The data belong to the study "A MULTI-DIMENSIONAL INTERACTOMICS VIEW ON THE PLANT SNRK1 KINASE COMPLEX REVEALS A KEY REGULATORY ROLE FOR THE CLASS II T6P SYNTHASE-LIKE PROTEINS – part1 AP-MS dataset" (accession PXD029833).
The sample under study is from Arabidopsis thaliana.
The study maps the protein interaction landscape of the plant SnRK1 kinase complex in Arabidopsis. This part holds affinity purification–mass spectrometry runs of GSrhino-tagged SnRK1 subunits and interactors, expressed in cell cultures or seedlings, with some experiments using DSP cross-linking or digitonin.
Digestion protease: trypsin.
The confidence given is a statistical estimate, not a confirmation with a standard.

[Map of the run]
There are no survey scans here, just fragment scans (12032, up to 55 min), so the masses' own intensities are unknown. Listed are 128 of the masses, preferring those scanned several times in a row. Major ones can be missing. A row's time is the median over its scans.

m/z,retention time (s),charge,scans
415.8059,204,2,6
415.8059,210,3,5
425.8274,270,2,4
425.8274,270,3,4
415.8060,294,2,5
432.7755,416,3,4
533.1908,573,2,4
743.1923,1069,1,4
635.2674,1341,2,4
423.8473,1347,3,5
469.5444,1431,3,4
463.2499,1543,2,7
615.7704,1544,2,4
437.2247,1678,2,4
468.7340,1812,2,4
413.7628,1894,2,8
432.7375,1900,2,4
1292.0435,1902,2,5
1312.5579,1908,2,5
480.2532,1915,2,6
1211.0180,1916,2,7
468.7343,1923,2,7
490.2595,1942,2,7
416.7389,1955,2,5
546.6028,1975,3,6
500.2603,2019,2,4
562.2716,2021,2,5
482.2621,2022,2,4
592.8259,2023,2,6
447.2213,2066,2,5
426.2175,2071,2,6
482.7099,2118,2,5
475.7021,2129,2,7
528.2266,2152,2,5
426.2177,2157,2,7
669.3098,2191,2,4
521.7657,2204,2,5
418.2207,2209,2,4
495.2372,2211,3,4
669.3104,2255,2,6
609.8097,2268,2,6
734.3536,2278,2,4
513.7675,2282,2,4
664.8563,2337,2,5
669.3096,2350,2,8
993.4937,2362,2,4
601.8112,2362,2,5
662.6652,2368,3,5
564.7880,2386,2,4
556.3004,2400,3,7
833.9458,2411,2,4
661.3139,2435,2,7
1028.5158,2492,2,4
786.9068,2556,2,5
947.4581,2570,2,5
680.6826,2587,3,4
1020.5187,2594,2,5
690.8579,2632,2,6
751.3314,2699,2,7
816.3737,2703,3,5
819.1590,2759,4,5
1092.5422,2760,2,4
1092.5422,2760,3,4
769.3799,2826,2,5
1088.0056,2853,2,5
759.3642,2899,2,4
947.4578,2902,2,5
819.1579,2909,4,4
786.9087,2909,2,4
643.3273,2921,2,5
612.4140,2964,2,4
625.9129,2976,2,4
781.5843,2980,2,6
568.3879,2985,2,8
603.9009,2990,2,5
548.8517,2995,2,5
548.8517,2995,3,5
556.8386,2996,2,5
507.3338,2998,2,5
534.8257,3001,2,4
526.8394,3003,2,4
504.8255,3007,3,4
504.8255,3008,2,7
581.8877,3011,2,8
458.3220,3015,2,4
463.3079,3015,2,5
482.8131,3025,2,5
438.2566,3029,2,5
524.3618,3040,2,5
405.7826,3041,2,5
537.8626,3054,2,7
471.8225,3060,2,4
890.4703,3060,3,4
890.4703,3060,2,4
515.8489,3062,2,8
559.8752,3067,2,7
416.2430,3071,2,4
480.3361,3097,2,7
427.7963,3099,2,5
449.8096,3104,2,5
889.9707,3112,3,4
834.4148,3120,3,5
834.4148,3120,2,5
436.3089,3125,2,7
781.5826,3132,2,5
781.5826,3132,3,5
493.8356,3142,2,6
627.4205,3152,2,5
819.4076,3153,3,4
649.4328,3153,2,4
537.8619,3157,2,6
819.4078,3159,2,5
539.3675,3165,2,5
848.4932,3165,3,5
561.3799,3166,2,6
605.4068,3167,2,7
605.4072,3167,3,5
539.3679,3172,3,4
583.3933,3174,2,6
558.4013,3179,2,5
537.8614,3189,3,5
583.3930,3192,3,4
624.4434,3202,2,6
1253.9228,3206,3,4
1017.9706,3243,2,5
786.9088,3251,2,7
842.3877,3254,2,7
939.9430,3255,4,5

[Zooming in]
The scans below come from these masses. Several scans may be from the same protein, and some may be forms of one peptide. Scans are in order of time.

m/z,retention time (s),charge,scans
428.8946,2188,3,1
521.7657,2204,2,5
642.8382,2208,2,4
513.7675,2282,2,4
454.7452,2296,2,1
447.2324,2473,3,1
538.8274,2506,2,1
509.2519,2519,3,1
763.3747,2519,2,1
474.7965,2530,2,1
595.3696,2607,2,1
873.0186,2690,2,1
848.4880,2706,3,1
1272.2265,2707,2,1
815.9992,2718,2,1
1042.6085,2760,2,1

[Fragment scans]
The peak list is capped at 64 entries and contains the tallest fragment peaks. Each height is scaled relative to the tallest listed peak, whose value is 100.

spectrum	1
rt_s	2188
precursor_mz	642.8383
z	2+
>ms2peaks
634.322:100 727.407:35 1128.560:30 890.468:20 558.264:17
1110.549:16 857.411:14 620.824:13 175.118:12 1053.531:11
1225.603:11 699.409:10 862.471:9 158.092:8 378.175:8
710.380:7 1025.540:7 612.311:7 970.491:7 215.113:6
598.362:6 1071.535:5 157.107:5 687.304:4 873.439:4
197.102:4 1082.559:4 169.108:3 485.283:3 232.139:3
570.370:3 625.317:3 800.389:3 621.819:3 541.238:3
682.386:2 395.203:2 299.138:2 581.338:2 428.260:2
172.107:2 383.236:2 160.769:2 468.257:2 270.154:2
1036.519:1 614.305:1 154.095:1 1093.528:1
Leading candidate: RGTIGLEYYGR
Match probability: 0.99
Assigned peaks: 634.32 precursor-NH3++, 727.41 b7, 1128.56 y10, 890.47 b8, 558.26 y4, 1110.55 b10, 857.41 y7, 175.12 y1, 1053.53 b9, 699.41 a7, 862.47 a8, 158.09 y1-NH3, 378.18 y3-NH3, 710.38 b7-NH3, 1025.54 a9, 970.49 y8, 215.11 y2-NH3, 598.36 b6, 1071.54 y9, 157.11 y1-H2O, 687.30 y5, 873.44 b8-NH3, 197.10 b2-NH3, 1082.56 a10, 485.28 b5, 232.14 y2, 570.37 a6, 800.39 y6, 541.24 y4-NH3, 395.20 y3, 581.34 b6-NH3, 428.26 b4, 468.26 b5-NH3, 1093.53 b10-NH3

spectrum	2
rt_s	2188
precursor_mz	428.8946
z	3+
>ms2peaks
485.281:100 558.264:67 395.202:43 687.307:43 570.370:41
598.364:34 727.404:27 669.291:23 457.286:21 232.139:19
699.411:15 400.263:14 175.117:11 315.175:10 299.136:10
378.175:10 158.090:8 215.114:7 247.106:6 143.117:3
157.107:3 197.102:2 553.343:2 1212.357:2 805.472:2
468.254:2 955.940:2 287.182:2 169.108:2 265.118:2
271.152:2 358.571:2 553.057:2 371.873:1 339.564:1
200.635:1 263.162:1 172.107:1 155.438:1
Same neutral mass as scan 1, in a different charge state and at about the same time. The peaks in common include that scan's b5, b6, b7, y1, y2, y3, y4 and y5.
Leading candidate: RGTIGLEYYGR
Match probability: 0.99
Assigned peaks: 485.28 b5, 558.26 y4, 395.20 y3, 687.31 y5, 570.37 a6, 598.36 b6, 727.40 b7, 669.29 y5-H2O, 457.29 a5, 232.14 y2, 699.41 a7, 175.12 y1, 315.18 b3, 378.18 y3-NH3, 158.09 b3++, 215.11 y2-NH3, 157.11 y1-H2O, 197.10 b2-NH3, 468.25 b5-NH3, 287.18 a3

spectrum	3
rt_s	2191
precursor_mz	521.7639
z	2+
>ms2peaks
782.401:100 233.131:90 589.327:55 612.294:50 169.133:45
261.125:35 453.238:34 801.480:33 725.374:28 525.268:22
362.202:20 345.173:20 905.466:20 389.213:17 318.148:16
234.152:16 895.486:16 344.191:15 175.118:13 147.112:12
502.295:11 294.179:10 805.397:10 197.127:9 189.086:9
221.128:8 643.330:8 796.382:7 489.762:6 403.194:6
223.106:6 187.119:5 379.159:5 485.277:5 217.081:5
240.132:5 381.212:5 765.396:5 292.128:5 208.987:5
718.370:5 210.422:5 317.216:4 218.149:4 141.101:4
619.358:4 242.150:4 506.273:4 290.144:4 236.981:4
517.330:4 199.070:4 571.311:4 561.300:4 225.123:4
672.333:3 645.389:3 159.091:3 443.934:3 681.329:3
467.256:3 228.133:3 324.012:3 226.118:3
Leading candidate: M[Oxidation]LGLSYQSK
Match probability: 0.99
Assigned peaks: 782.40 y7, 233.13 a2, 612.29 y5, 261.13 b2, 725.37 y6, 525.27 y4, 362.20 y3, 345.17 y3-NH3, 318.15 b3, 895.49 y8, 344.19 y3-H2O, 147.11 y1, 197.13 b2-CH4SO, 489.76 precursor-CH4SO++, 379.16 int(SYQ), 292.13 int(YQ), 681.33 b6

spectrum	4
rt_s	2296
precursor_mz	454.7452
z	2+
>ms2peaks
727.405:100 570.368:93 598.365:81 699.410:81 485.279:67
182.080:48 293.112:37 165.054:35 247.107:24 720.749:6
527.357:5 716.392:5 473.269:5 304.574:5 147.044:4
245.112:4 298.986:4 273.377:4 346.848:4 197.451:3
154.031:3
Against scan 2, the neutral mass is about 376.19 Da lighter. Shared peaks include that scan's b5, b6 and b7. Moved by the same mass: scan 2's y4 to 182.08 (y1 here).
Leading candidate: RGTIGLEY
Match probability: 0.65
Assigned peaks: 727.41 b7, 570.37 a6, 598.37 b6, 699.41 a7, 485.28 b5, 182.08 y1, 293.11 y2-H2O

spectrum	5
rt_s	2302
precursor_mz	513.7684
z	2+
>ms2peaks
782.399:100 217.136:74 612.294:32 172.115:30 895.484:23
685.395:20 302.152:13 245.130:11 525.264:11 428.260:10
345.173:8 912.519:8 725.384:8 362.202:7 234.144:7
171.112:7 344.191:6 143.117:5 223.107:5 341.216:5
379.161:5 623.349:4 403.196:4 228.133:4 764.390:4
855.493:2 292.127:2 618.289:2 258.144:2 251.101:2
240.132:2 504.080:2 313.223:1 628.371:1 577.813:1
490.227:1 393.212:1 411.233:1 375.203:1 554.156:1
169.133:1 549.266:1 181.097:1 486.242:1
Against scan 3, this peptide measures about 15.99 Da lighter. The peaks in common include scan 3's y3, y4, y5, y6, y7 and y8. Shifted by that mass: that scan's b2 to 245.13, b3 to 302.15.
Leading candidate: MLGLSYQSK
Match probability: 0.99
Assigned peaks: 782.40 y7, 217.14 a2, 612.29 y5, 895.48 y8, 302.15 b3, 245.13 b2, 525.26 y4, 345.17 y3-NH3, 725.38 y6, 362.20 y3, 234.14 y2, 171.11 int(LG), 344.19 y3-H2O, 143.12 int(LG-CO), 223.11 int(SY-CO), 379.16 int(SYQ), 764.39 y7-H2O, 292.13 int(YQ), 258.14 int(GLS), 251.10 int(SY), 240.13 int(GLS-H2O)

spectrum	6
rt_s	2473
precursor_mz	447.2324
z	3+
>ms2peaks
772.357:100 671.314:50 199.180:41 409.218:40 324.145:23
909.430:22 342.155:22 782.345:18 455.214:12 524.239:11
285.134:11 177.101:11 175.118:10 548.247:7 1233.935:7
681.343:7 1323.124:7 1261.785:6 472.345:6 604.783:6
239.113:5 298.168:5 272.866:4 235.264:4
Leading candidate: LIGFHTFDYAR
Match probability: 0.99
Assigned peaks: 772.36 y6, 671.31 y5, 199.18 a2, 409.22 y3, 909.43 y7, 342.16 int(GFH), 455.21 y7++, 524.24 y4, 285.13 int(FH), 175.12 y1, 548.25 y9-H2O++, 239.11 int(HT)

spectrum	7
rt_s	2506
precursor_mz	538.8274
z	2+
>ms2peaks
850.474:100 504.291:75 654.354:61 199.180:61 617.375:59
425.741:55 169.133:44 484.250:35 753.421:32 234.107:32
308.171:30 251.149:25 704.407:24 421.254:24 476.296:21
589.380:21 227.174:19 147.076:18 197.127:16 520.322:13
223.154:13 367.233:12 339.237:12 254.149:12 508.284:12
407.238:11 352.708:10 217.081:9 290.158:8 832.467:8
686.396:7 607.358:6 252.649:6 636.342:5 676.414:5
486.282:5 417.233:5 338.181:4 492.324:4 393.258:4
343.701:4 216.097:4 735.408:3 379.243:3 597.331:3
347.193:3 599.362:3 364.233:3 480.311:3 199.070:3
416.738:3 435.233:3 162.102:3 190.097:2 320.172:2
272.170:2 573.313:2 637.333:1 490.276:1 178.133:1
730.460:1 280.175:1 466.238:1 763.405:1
Leading candidate: ILPVGIHISQ
Match probability: 0.99
Assigned peaks: 850.47 y8, 504.29 int(PVGIH), 654.35 y6, 199.18 a2, 617.38 int(PVGIHI), 425.74 y8++, 169.13 int(PV-CO), 484.25 y4, 753.42 y7, 234.11 y2, 308.17 int(GIH), 251.15 int(IH), 421.25 int(GIHI), 227.17 b2, 147.08 y1, 197.13 int(PV), 223.15 int(IH-CO), 367.23 int(LPVG), 254.15 int(PVG), 407.24 int(VGIH), 217.08 y2-NH3, 832.47 y8-H2O, 636.34 y6-H2O, 338.18 int(HIS), 216.10 y2-H2O, 735.41 y7-H2O, 597.33 y5, 347.19 y3, 364.23 int(IHI), 480.31 b5, 416.74 y8-H2O++, 320.17 int(HIS-H2O), 637.33 y6-NH3, 730.46 b7, 466.24 y4-H2O

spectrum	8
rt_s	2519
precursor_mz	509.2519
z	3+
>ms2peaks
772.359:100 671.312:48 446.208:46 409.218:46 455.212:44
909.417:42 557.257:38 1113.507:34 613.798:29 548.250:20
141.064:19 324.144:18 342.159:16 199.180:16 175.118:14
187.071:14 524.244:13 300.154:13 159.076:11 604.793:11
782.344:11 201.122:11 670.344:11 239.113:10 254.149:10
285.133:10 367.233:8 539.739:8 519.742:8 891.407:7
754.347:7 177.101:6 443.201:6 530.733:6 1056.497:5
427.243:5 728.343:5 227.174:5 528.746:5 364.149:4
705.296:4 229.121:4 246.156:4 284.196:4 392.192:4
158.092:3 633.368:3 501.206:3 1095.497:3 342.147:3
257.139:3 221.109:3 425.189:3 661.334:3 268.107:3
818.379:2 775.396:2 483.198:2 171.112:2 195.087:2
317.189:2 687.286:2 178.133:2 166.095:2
Relative to scan 6, this peptide measures about 186.06 Da heavier. Shared peaks include that scan's y1, y3, y4, y5, y6, y7 and y7++.
Leading candidate: ADLIGFHTFDYAR
Match probability: 0.99
Assigned peaks: 772.36 y6, 671.31 y5, 446.21 y7-H2O++, 409.22 y3, 455.21 y7++, 909.42 y7, 557.26 y9++, 1113.51 y9, 613.80 y10++, 548.25 y9-H2O++, 199.18 int(LI-CO), 175.12 y1, 187.07 b2, 524.24 y4, 300.15 b3, 159.08 a2, 604.79 y10-H2O++, 670.34 y11++, 239.11 int(HT), 285.13 int(FH), 519.74 y8-H2O++, 891.41 y7-H2O, 754.35 y6-H2O, 443.20 int(GFHT), 227.17 int(LI), 528.75 y8++, 364.15 int(TFD), 246.16 y2, 284.20 int(LIG), 392.19 y3-NH3, 158.09 y1-NH3, 501.21 int(HTFD), 1095.50 y9-H2O, 257.14 int(FH-CO), 661.33 y11-H2O++, 171.11 int(IG)

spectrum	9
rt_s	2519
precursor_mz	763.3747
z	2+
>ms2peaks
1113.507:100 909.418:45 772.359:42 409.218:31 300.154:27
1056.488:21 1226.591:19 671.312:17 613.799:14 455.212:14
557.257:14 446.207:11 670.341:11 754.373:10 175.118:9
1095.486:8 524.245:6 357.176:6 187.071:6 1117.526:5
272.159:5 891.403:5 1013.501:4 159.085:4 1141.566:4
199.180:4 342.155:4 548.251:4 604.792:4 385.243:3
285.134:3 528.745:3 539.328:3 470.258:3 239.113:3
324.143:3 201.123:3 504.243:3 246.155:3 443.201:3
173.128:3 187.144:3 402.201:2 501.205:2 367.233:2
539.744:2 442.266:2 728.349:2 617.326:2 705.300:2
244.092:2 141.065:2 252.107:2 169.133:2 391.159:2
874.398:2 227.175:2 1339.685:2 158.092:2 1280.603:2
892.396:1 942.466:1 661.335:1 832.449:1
Same neutral mass as scan 8, at another charge and at about the same time. Shared peaks include that scan's y6, y7, y7++, y8++, y9, y9++, y10++ and y11++.
Leading candidate: ADLIGFHTFDYAR
Match probability: 0.99
Assigned peaks: 1113.51 y9, 909.42 y7, 772.36 y6, 409.22 y3, 300.15 b3, 1056.49 y8, 1226.59 y10, 671.31 y5, 613.80 y10++, 455.21 y7++, 557.26 y9++, 446.21 y7-H2O++, 670.34 y11++, 175.12 y1, 1095.49 y9-H2O, 524.25 y4, 187.07 b2, 1117.53 b10, 272.16 a3, 891.40 y7-H2O, 199.18 int(LI-CO), 342.16 int(GFH), 548.25 y9-H2O++, 604.79 y10-H2O++, 285.13 int(FH), 528.75 y8++, 470.26 b5, 239.11 int(HT), 246.16 y2, 443.20 int(GFHT), 501.21 int(HTFD), 442.27 a5, 617.33 b6, 227.18 int(LI), 1339.69 y11, 158.09 y1-NH3, 892.40 y7-NH3, 661.34 y11-H2O++

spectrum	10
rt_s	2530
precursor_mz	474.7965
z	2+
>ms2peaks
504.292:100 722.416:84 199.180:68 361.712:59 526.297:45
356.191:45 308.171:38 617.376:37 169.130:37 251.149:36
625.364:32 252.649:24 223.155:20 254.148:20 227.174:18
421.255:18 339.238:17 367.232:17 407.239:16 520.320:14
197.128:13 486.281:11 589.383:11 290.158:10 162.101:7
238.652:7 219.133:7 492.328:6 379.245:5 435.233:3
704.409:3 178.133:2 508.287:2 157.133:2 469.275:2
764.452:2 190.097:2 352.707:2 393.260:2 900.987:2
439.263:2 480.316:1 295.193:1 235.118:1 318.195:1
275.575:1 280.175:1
Relative to scan 7, the neutral mass is about 128.06 Da lighter. Recurring here: that scan's b2 and b5. Moved by the same mass: that scan's y3 to 219.13 (y2 here), y4 to 356.19 (y3 here), y5 to 469.28 (y4 here), y6 to 526.30 (y5 here), y7 to 625.36 (y6 here).
Leading candidate: ILPVGIHIS
Match probability: 0.99
Assigned peaks: 504.29 int(PVGIH), 722.42 y7, 199.18 a2, 361.71 y7++, 526.30 y5, 356.19 y3, 308.17 int(GIH), 617.38 int(PVGIHI), 251.15 int(IH), 625.36 y6, 223.16 int(IH-CO), 254.15 int(PVG), 227.17 b2, 421.26 int(GIHI), 367.23 int(LPVG), 407.24 int(VGIH), 197.13 int(PV), 219.13 y2, 704.41 y7-H2O, 508.29 y5-H2O, 469.28 y4, 352.71 y7-H2O++, 480.32 b5

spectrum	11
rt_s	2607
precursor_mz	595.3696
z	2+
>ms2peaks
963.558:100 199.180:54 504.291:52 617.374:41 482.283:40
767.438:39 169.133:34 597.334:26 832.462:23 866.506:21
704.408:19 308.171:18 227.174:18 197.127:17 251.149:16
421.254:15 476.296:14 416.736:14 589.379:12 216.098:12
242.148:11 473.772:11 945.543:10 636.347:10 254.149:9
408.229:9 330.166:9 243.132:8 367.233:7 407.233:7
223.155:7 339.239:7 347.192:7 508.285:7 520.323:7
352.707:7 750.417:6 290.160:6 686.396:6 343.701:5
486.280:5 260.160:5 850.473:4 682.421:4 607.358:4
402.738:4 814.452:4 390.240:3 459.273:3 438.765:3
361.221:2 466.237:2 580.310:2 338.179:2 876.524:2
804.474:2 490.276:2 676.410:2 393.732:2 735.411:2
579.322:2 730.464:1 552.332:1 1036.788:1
Relative to scan 7, this peptide measures about 113.08 Da heavier. Shared peaks include that scan's b2 and b7. Shifted by that mass: that scan's y1 to 260.16 (y2 here), y2 to 347.19 (y3 here), y4 to 597.33 (y5 here), y6 to 767.44 (y7 here), y7 to 866.51 (y8 here).
Leading candidate: ILPVGIHISQL
Match probability: 0.99
Assigned peaks: 963.56 y9, 199.18 a2, 504.29 int(PVGIH), 617.37 int(PVGIHI), 482.28 y9++, 767.44 y7, 169.13 int(PV-CO), 597.33 y5, 866.51 y8, 308.17 int(GIH), 227.17 b2, 197.13 int(PV), 251.15 int(IH), 421.25 int(GIHI), 216.10 int(SQ), 242.15 y2-H2O, 473.77 y9-NH3++, 945.54 y9-H2O, 254.15 int(PVG), 330.17 y3-NH3, 243.13 y2-NH3, 367.23 int(LPVG), 223.16 int(IH-CO), 347.19 y3, 750.42 y7-NH3, 260.16 y2, 466.24 int(HISQ), 580.31 y5-NH3, 338.18 int(HIS), 579.32 y5-H2O, 730.46 b7

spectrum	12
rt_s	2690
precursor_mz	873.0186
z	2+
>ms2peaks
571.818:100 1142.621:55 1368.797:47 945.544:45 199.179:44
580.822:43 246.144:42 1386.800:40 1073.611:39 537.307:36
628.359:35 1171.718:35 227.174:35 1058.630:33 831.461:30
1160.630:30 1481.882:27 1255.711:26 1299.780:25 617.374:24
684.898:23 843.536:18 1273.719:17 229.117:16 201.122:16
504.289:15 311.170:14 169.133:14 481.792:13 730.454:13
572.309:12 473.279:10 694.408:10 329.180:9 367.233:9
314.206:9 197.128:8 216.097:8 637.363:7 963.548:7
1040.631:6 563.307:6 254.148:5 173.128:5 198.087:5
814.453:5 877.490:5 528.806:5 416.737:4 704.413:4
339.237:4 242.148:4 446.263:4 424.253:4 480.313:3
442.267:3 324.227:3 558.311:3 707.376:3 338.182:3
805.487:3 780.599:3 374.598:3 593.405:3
Relative to scan 7, the neutral mass is about 668.38 Da heavier. Shared peaks include that scan's b2, b5 and b7.
Leading candidate: ILPVGIHISQLQSILN
Match probability: 0.99
Assigned peaks: 1368.80 b13-H2O, 199.18 a2, 246.14 y2, 1386.80 b13, 1171.72 b11, 227.17 b2, 1058.63 b10, 1481.88 b14-H2O, 1299.78 b12, 617.37 int(PVGIHI), 684.90 b13-H2O++, 843.54 b8, 229.12 y2-NH3, 504.29 int(PVGIH), 311.17 int(ISQ-H2O), 730.45 b7, 329.18 int(ISQ), 367.23 int(LPVG), 314.21 int(SIL), 1040.63 b10-H2O, 254.15 int(PVG), 446.26 y4, 480.31 b5, 442.27 int(ISQL), 324.23 b3, 338.18 int(HIS), 593.41 b6

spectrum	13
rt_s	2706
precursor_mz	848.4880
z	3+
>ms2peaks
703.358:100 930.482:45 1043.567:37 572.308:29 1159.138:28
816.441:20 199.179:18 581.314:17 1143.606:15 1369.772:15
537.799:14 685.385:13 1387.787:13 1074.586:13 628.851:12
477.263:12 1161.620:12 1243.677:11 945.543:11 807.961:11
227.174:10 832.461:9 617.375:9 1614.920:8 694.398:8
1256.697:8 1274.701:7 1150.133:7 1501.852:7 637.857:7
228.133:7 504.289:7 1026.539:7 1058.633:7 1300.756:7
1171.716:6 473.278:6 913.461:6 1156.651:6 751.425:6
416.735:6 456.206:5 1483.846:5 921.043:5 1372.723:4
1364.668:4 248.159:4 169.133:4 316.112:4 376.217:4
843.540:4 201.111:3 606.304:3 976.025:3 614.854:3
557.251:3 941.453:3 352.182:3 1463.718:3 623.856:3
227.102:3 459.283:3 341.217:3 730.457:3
Against scan 12, the neutral mass is about 798.42 Da heavier. Recurring here: that scan's b2, b7, b8, b10 and b11.
Leading candidate: ILPVGIHISQLQ[Deamidated]SILNLPETQTK
Match probability: 0.99
Assigned peaks: 703.36 y6, 930.48 y8, 1043.57 y9, 1159.14 y21++, 816.44 y7, 199.18 a2, 1369.77 b13-H2O, 685.39 b13-H2O++, 1387.79 b13, 477.26 y4, 1243.68 y11, 227.17 b2, 617.38 int(PVGIHI), 694.40 b13++, 1150.13 y21-H2O++, 228.13 int(LN), 504.29 int(PVGIH), 1026.54 y9-NH3, 1058.63 b10, 1300.76 b12, 1171.72 b11, 913.46 y8-NH3, 1156.65 y10, 456.21 int(PETQ), 1483.85 b14-NH3, 921.04 b17++, 1372.72 y12, 248.16 y2, 376.22 y3, 843.54 b8, 606.30 y5, 976.03 y17++, 557.25 int(PETQT), 352.18 y6++, 227.10 int(PE), 341.22 int(ILN), 730.46 b7

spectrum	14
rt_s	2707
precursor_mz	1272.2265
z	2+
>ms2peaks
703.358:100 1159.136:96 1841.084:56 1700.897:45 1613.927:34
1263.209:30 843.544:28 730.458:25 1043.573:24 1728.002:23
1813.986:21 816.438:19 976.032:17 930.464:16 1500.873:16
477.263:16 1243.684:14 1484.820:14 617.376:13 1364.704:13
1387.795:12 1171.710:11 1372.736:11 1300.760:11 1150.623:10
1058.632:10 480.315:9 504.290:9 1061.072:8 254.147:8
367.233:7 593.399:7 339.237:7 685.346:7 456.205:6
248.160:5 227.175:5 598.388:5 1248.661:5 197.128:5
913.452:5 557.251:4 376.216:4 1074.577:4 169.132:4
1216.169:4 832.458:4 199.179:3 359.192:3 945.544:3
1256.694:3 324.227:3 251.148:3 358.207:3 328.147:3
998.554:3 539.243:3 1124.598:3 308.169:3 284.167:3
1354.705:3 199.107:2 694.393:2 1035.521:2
The same neutral mass as scan 13, in a different charge state and at about the same time. The peaks in common include that scan's y4, y6, y7, y9, y11, y12, y17++ and y21++.
Leading candidate: ILPVGIHISQLQ[Deamidated]SILNLPETQTK
Match probability: 0.99
Assigned peaks: 703.36 y6, 1159.14 y21++, 1841.08 b17, 1700.90 y15, 1263.21 precursor-H2O++, 843.54 b8, 730.46 b7, 1043.57 y9, 1728.00 b16, 1813.99 y16, 816.44 y7, 976.03 y17++, 1500.87 b14, 477.26 y4, 1243.68 y11, 617.38 int(PVGIHI), 1387.80 b13, 1171.71 b11, 1372.74 y12, 1300.76 b12, 1150.62 y21-NH3++, 1058.63 b10, 480.32 b5, 504.29 int(PVGIH), 1061.07 y19++, 254.15 int(PVG), 367.23 int(LPVG), 593.40 b6, 685.35 y6-H2O, 456.21 int(PETQ), 248.16 y2, 227.18 b2, 197.13 int(PV), 913.45 y8-NH3, 557.25 int(PETQT), 376.22 y3, 169.13 int(PV-CO), 199.18 a2, 359.19 y3-NH3, 324.23 b3, 251.15 int(IH), 358.21 y3-H2O, 328.15 int(PET), 308.17 int(GIH), 1354.71 y12-H2O, 694.39 b13++

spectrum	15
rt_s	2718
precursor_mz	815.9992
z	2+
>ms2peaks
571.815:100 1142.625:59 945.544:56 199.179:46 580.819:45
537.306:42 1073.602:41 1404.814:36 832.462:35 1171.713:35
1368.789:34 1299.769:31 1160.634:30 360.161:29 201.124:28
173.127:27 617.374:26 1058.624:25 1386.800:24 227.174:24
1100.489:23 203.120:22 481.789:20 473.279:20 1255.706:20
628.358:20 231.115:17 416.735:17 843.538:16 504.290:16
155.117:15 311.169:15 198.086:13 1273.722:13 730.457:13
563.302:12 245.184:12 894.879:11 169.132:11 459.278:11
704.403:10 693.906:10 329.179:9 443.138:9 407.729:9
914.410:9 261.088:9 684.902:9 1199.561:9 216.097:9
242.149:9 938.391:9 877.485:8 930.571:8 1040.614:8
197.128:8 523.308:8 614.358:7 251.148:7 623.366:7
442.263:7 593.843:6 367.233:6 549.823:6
Against scan 12, the neutral mass is about 114.04 Da lighter. Shared peaks include scan 12's b2, b7, b8, b10, b11, b12 and b13.
Leading candidate: ILPVGIHISQLQSIL
Match probability: 0.98
Assigned peaks: 199.18 a2, 1404.81 y13, 1171.71 b11, 1368.79 b13-H2O, 1299.77 b12, 617.37 int(PVGIHI), 1058.62 b10, 1386.80 b13, 227.17 b2, 843.54 b8, 504.29 int(PVGIH), 311.17 int(ISQ-H2O), 730.46 b7, 245.18 y2, 693.91 b13++, 329.18 int(ISQ), 684.90 b13-H2O++, 930.57 b9, 1040.61 b10-H2O, 442.26 y4-H2O, 367.23 int(LPVG)

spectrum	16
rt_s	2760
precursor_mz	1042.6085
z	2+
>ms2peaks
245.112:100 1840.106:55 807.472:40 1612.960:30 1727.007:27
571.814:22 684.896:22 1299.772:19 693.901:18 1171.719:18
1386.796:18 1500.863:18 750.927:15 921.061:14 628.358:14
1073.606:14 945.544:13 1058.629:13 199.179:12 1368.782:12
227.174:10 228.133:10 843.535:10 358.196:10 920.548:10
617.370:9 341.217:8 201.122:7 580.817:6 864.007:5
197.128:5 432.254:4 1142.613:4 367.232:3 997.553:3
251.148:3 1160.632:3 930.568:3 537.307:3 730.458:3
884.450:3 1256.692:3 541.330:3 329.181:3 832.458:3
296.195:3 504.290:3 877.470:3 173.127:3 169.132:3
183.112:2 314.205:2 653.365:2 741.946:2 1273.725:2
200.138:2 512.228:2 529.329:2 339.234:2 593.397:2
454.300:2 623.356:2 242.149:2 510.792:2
Relative to scan 12, the neutral mass is about 339.18 Da heavier. Shared peaks include scan 12's b2, b6, b7, b8, b10, b11, b12 and b13.
Leading candidate: ILPVGIHISQLQSILNLPE
Match probability: 0.99
Assigned peaks: 245.11 y2, 1840.11 b17, 1612.96 b15, 1727.01 b16, 684.90 b13-H2O++, 1299.77 b12, 693.90 b13++, 1171.72 b11, 1386.80 b13, 1058.63 b10, 199.18 a2, 1368.78 b13-H2O, 227.17 b2, 228.13 int(LN), 843.54 b8, 358.20 y3, 920.55 b17++, 617.37 int(PVGIHI), 341.22 int(ILN), 201.12 int(IS), 864.01 b16++, 197.13 int(PV), 367.23 int(LPVG), 251.15 int(IH), 930.57 b9, 730.46 b7, 329.18 int(ISQ), 296.20 int(SIL-H2O), 504.29 int(PVGIH), 173.13 int(IS-CO), 169.13 int(PV-CO), 183.11 int(IS-H2O), 314.21 int(SIL), 200.14 int(LN-CO), 593.40 b6, 454.30 int(ILNL), 242.15 int(QL)

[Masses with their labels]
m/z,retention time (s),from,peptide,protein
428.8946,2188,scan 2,RGTIGLEYYGR,TPS5
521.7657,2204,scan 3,M[Oxidation]LGLSYQSK,TPS5
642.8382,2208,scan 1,RGTIGLEYYGR,TPS5
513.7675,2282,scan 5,MLGLSYQSK,TPS5
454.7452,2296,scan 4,RGTIGLEY (uncertain),"TPS5, if the peptide is right"
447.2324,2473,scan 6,LIGFHTFDYAR,TPS5 (or a close relative)
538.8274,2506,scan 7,ILPVGIHISQ,TPS5
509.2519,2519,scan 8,ADLIGFHTFDYAR,TPS5
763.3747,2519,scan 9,ADLIGFHTFDYAR,TPS5
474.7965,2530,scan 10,ILPVGIHIS,TPS5
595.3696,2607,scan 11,ILPVGIHISQL,TPS5
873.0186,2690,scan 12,ILPVGIHISQLQSILN,TPS5
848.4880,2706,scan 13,ILPVGIHISQLQ[Deamidated]SILNLPETQTK,TPS5
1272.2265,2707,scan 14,ILPVGIHISQLQ[Deamidated]SILNLPETQTK,TPS5
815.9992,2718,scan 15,ILPVGIHISQLQSIL,TPS5
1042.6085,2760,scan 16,ILPVGIHISQLQSILNLPE,TPS5

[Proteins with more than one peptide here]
- Scans 1, 2, 3, 5, 6, 7, 8, 9, 10, 11, 12, 13, 14, 15 and 16: 11 peptides of Alpha,alpha-trehalose-phosphate synthase [UDP-forming] 5 (TPS5, O23617). These scans cover residues 255-267, 276-295 and 301-323 of its 862 residues. 1 of the peptides could also come from a close relative. Scan 4 may belong here too.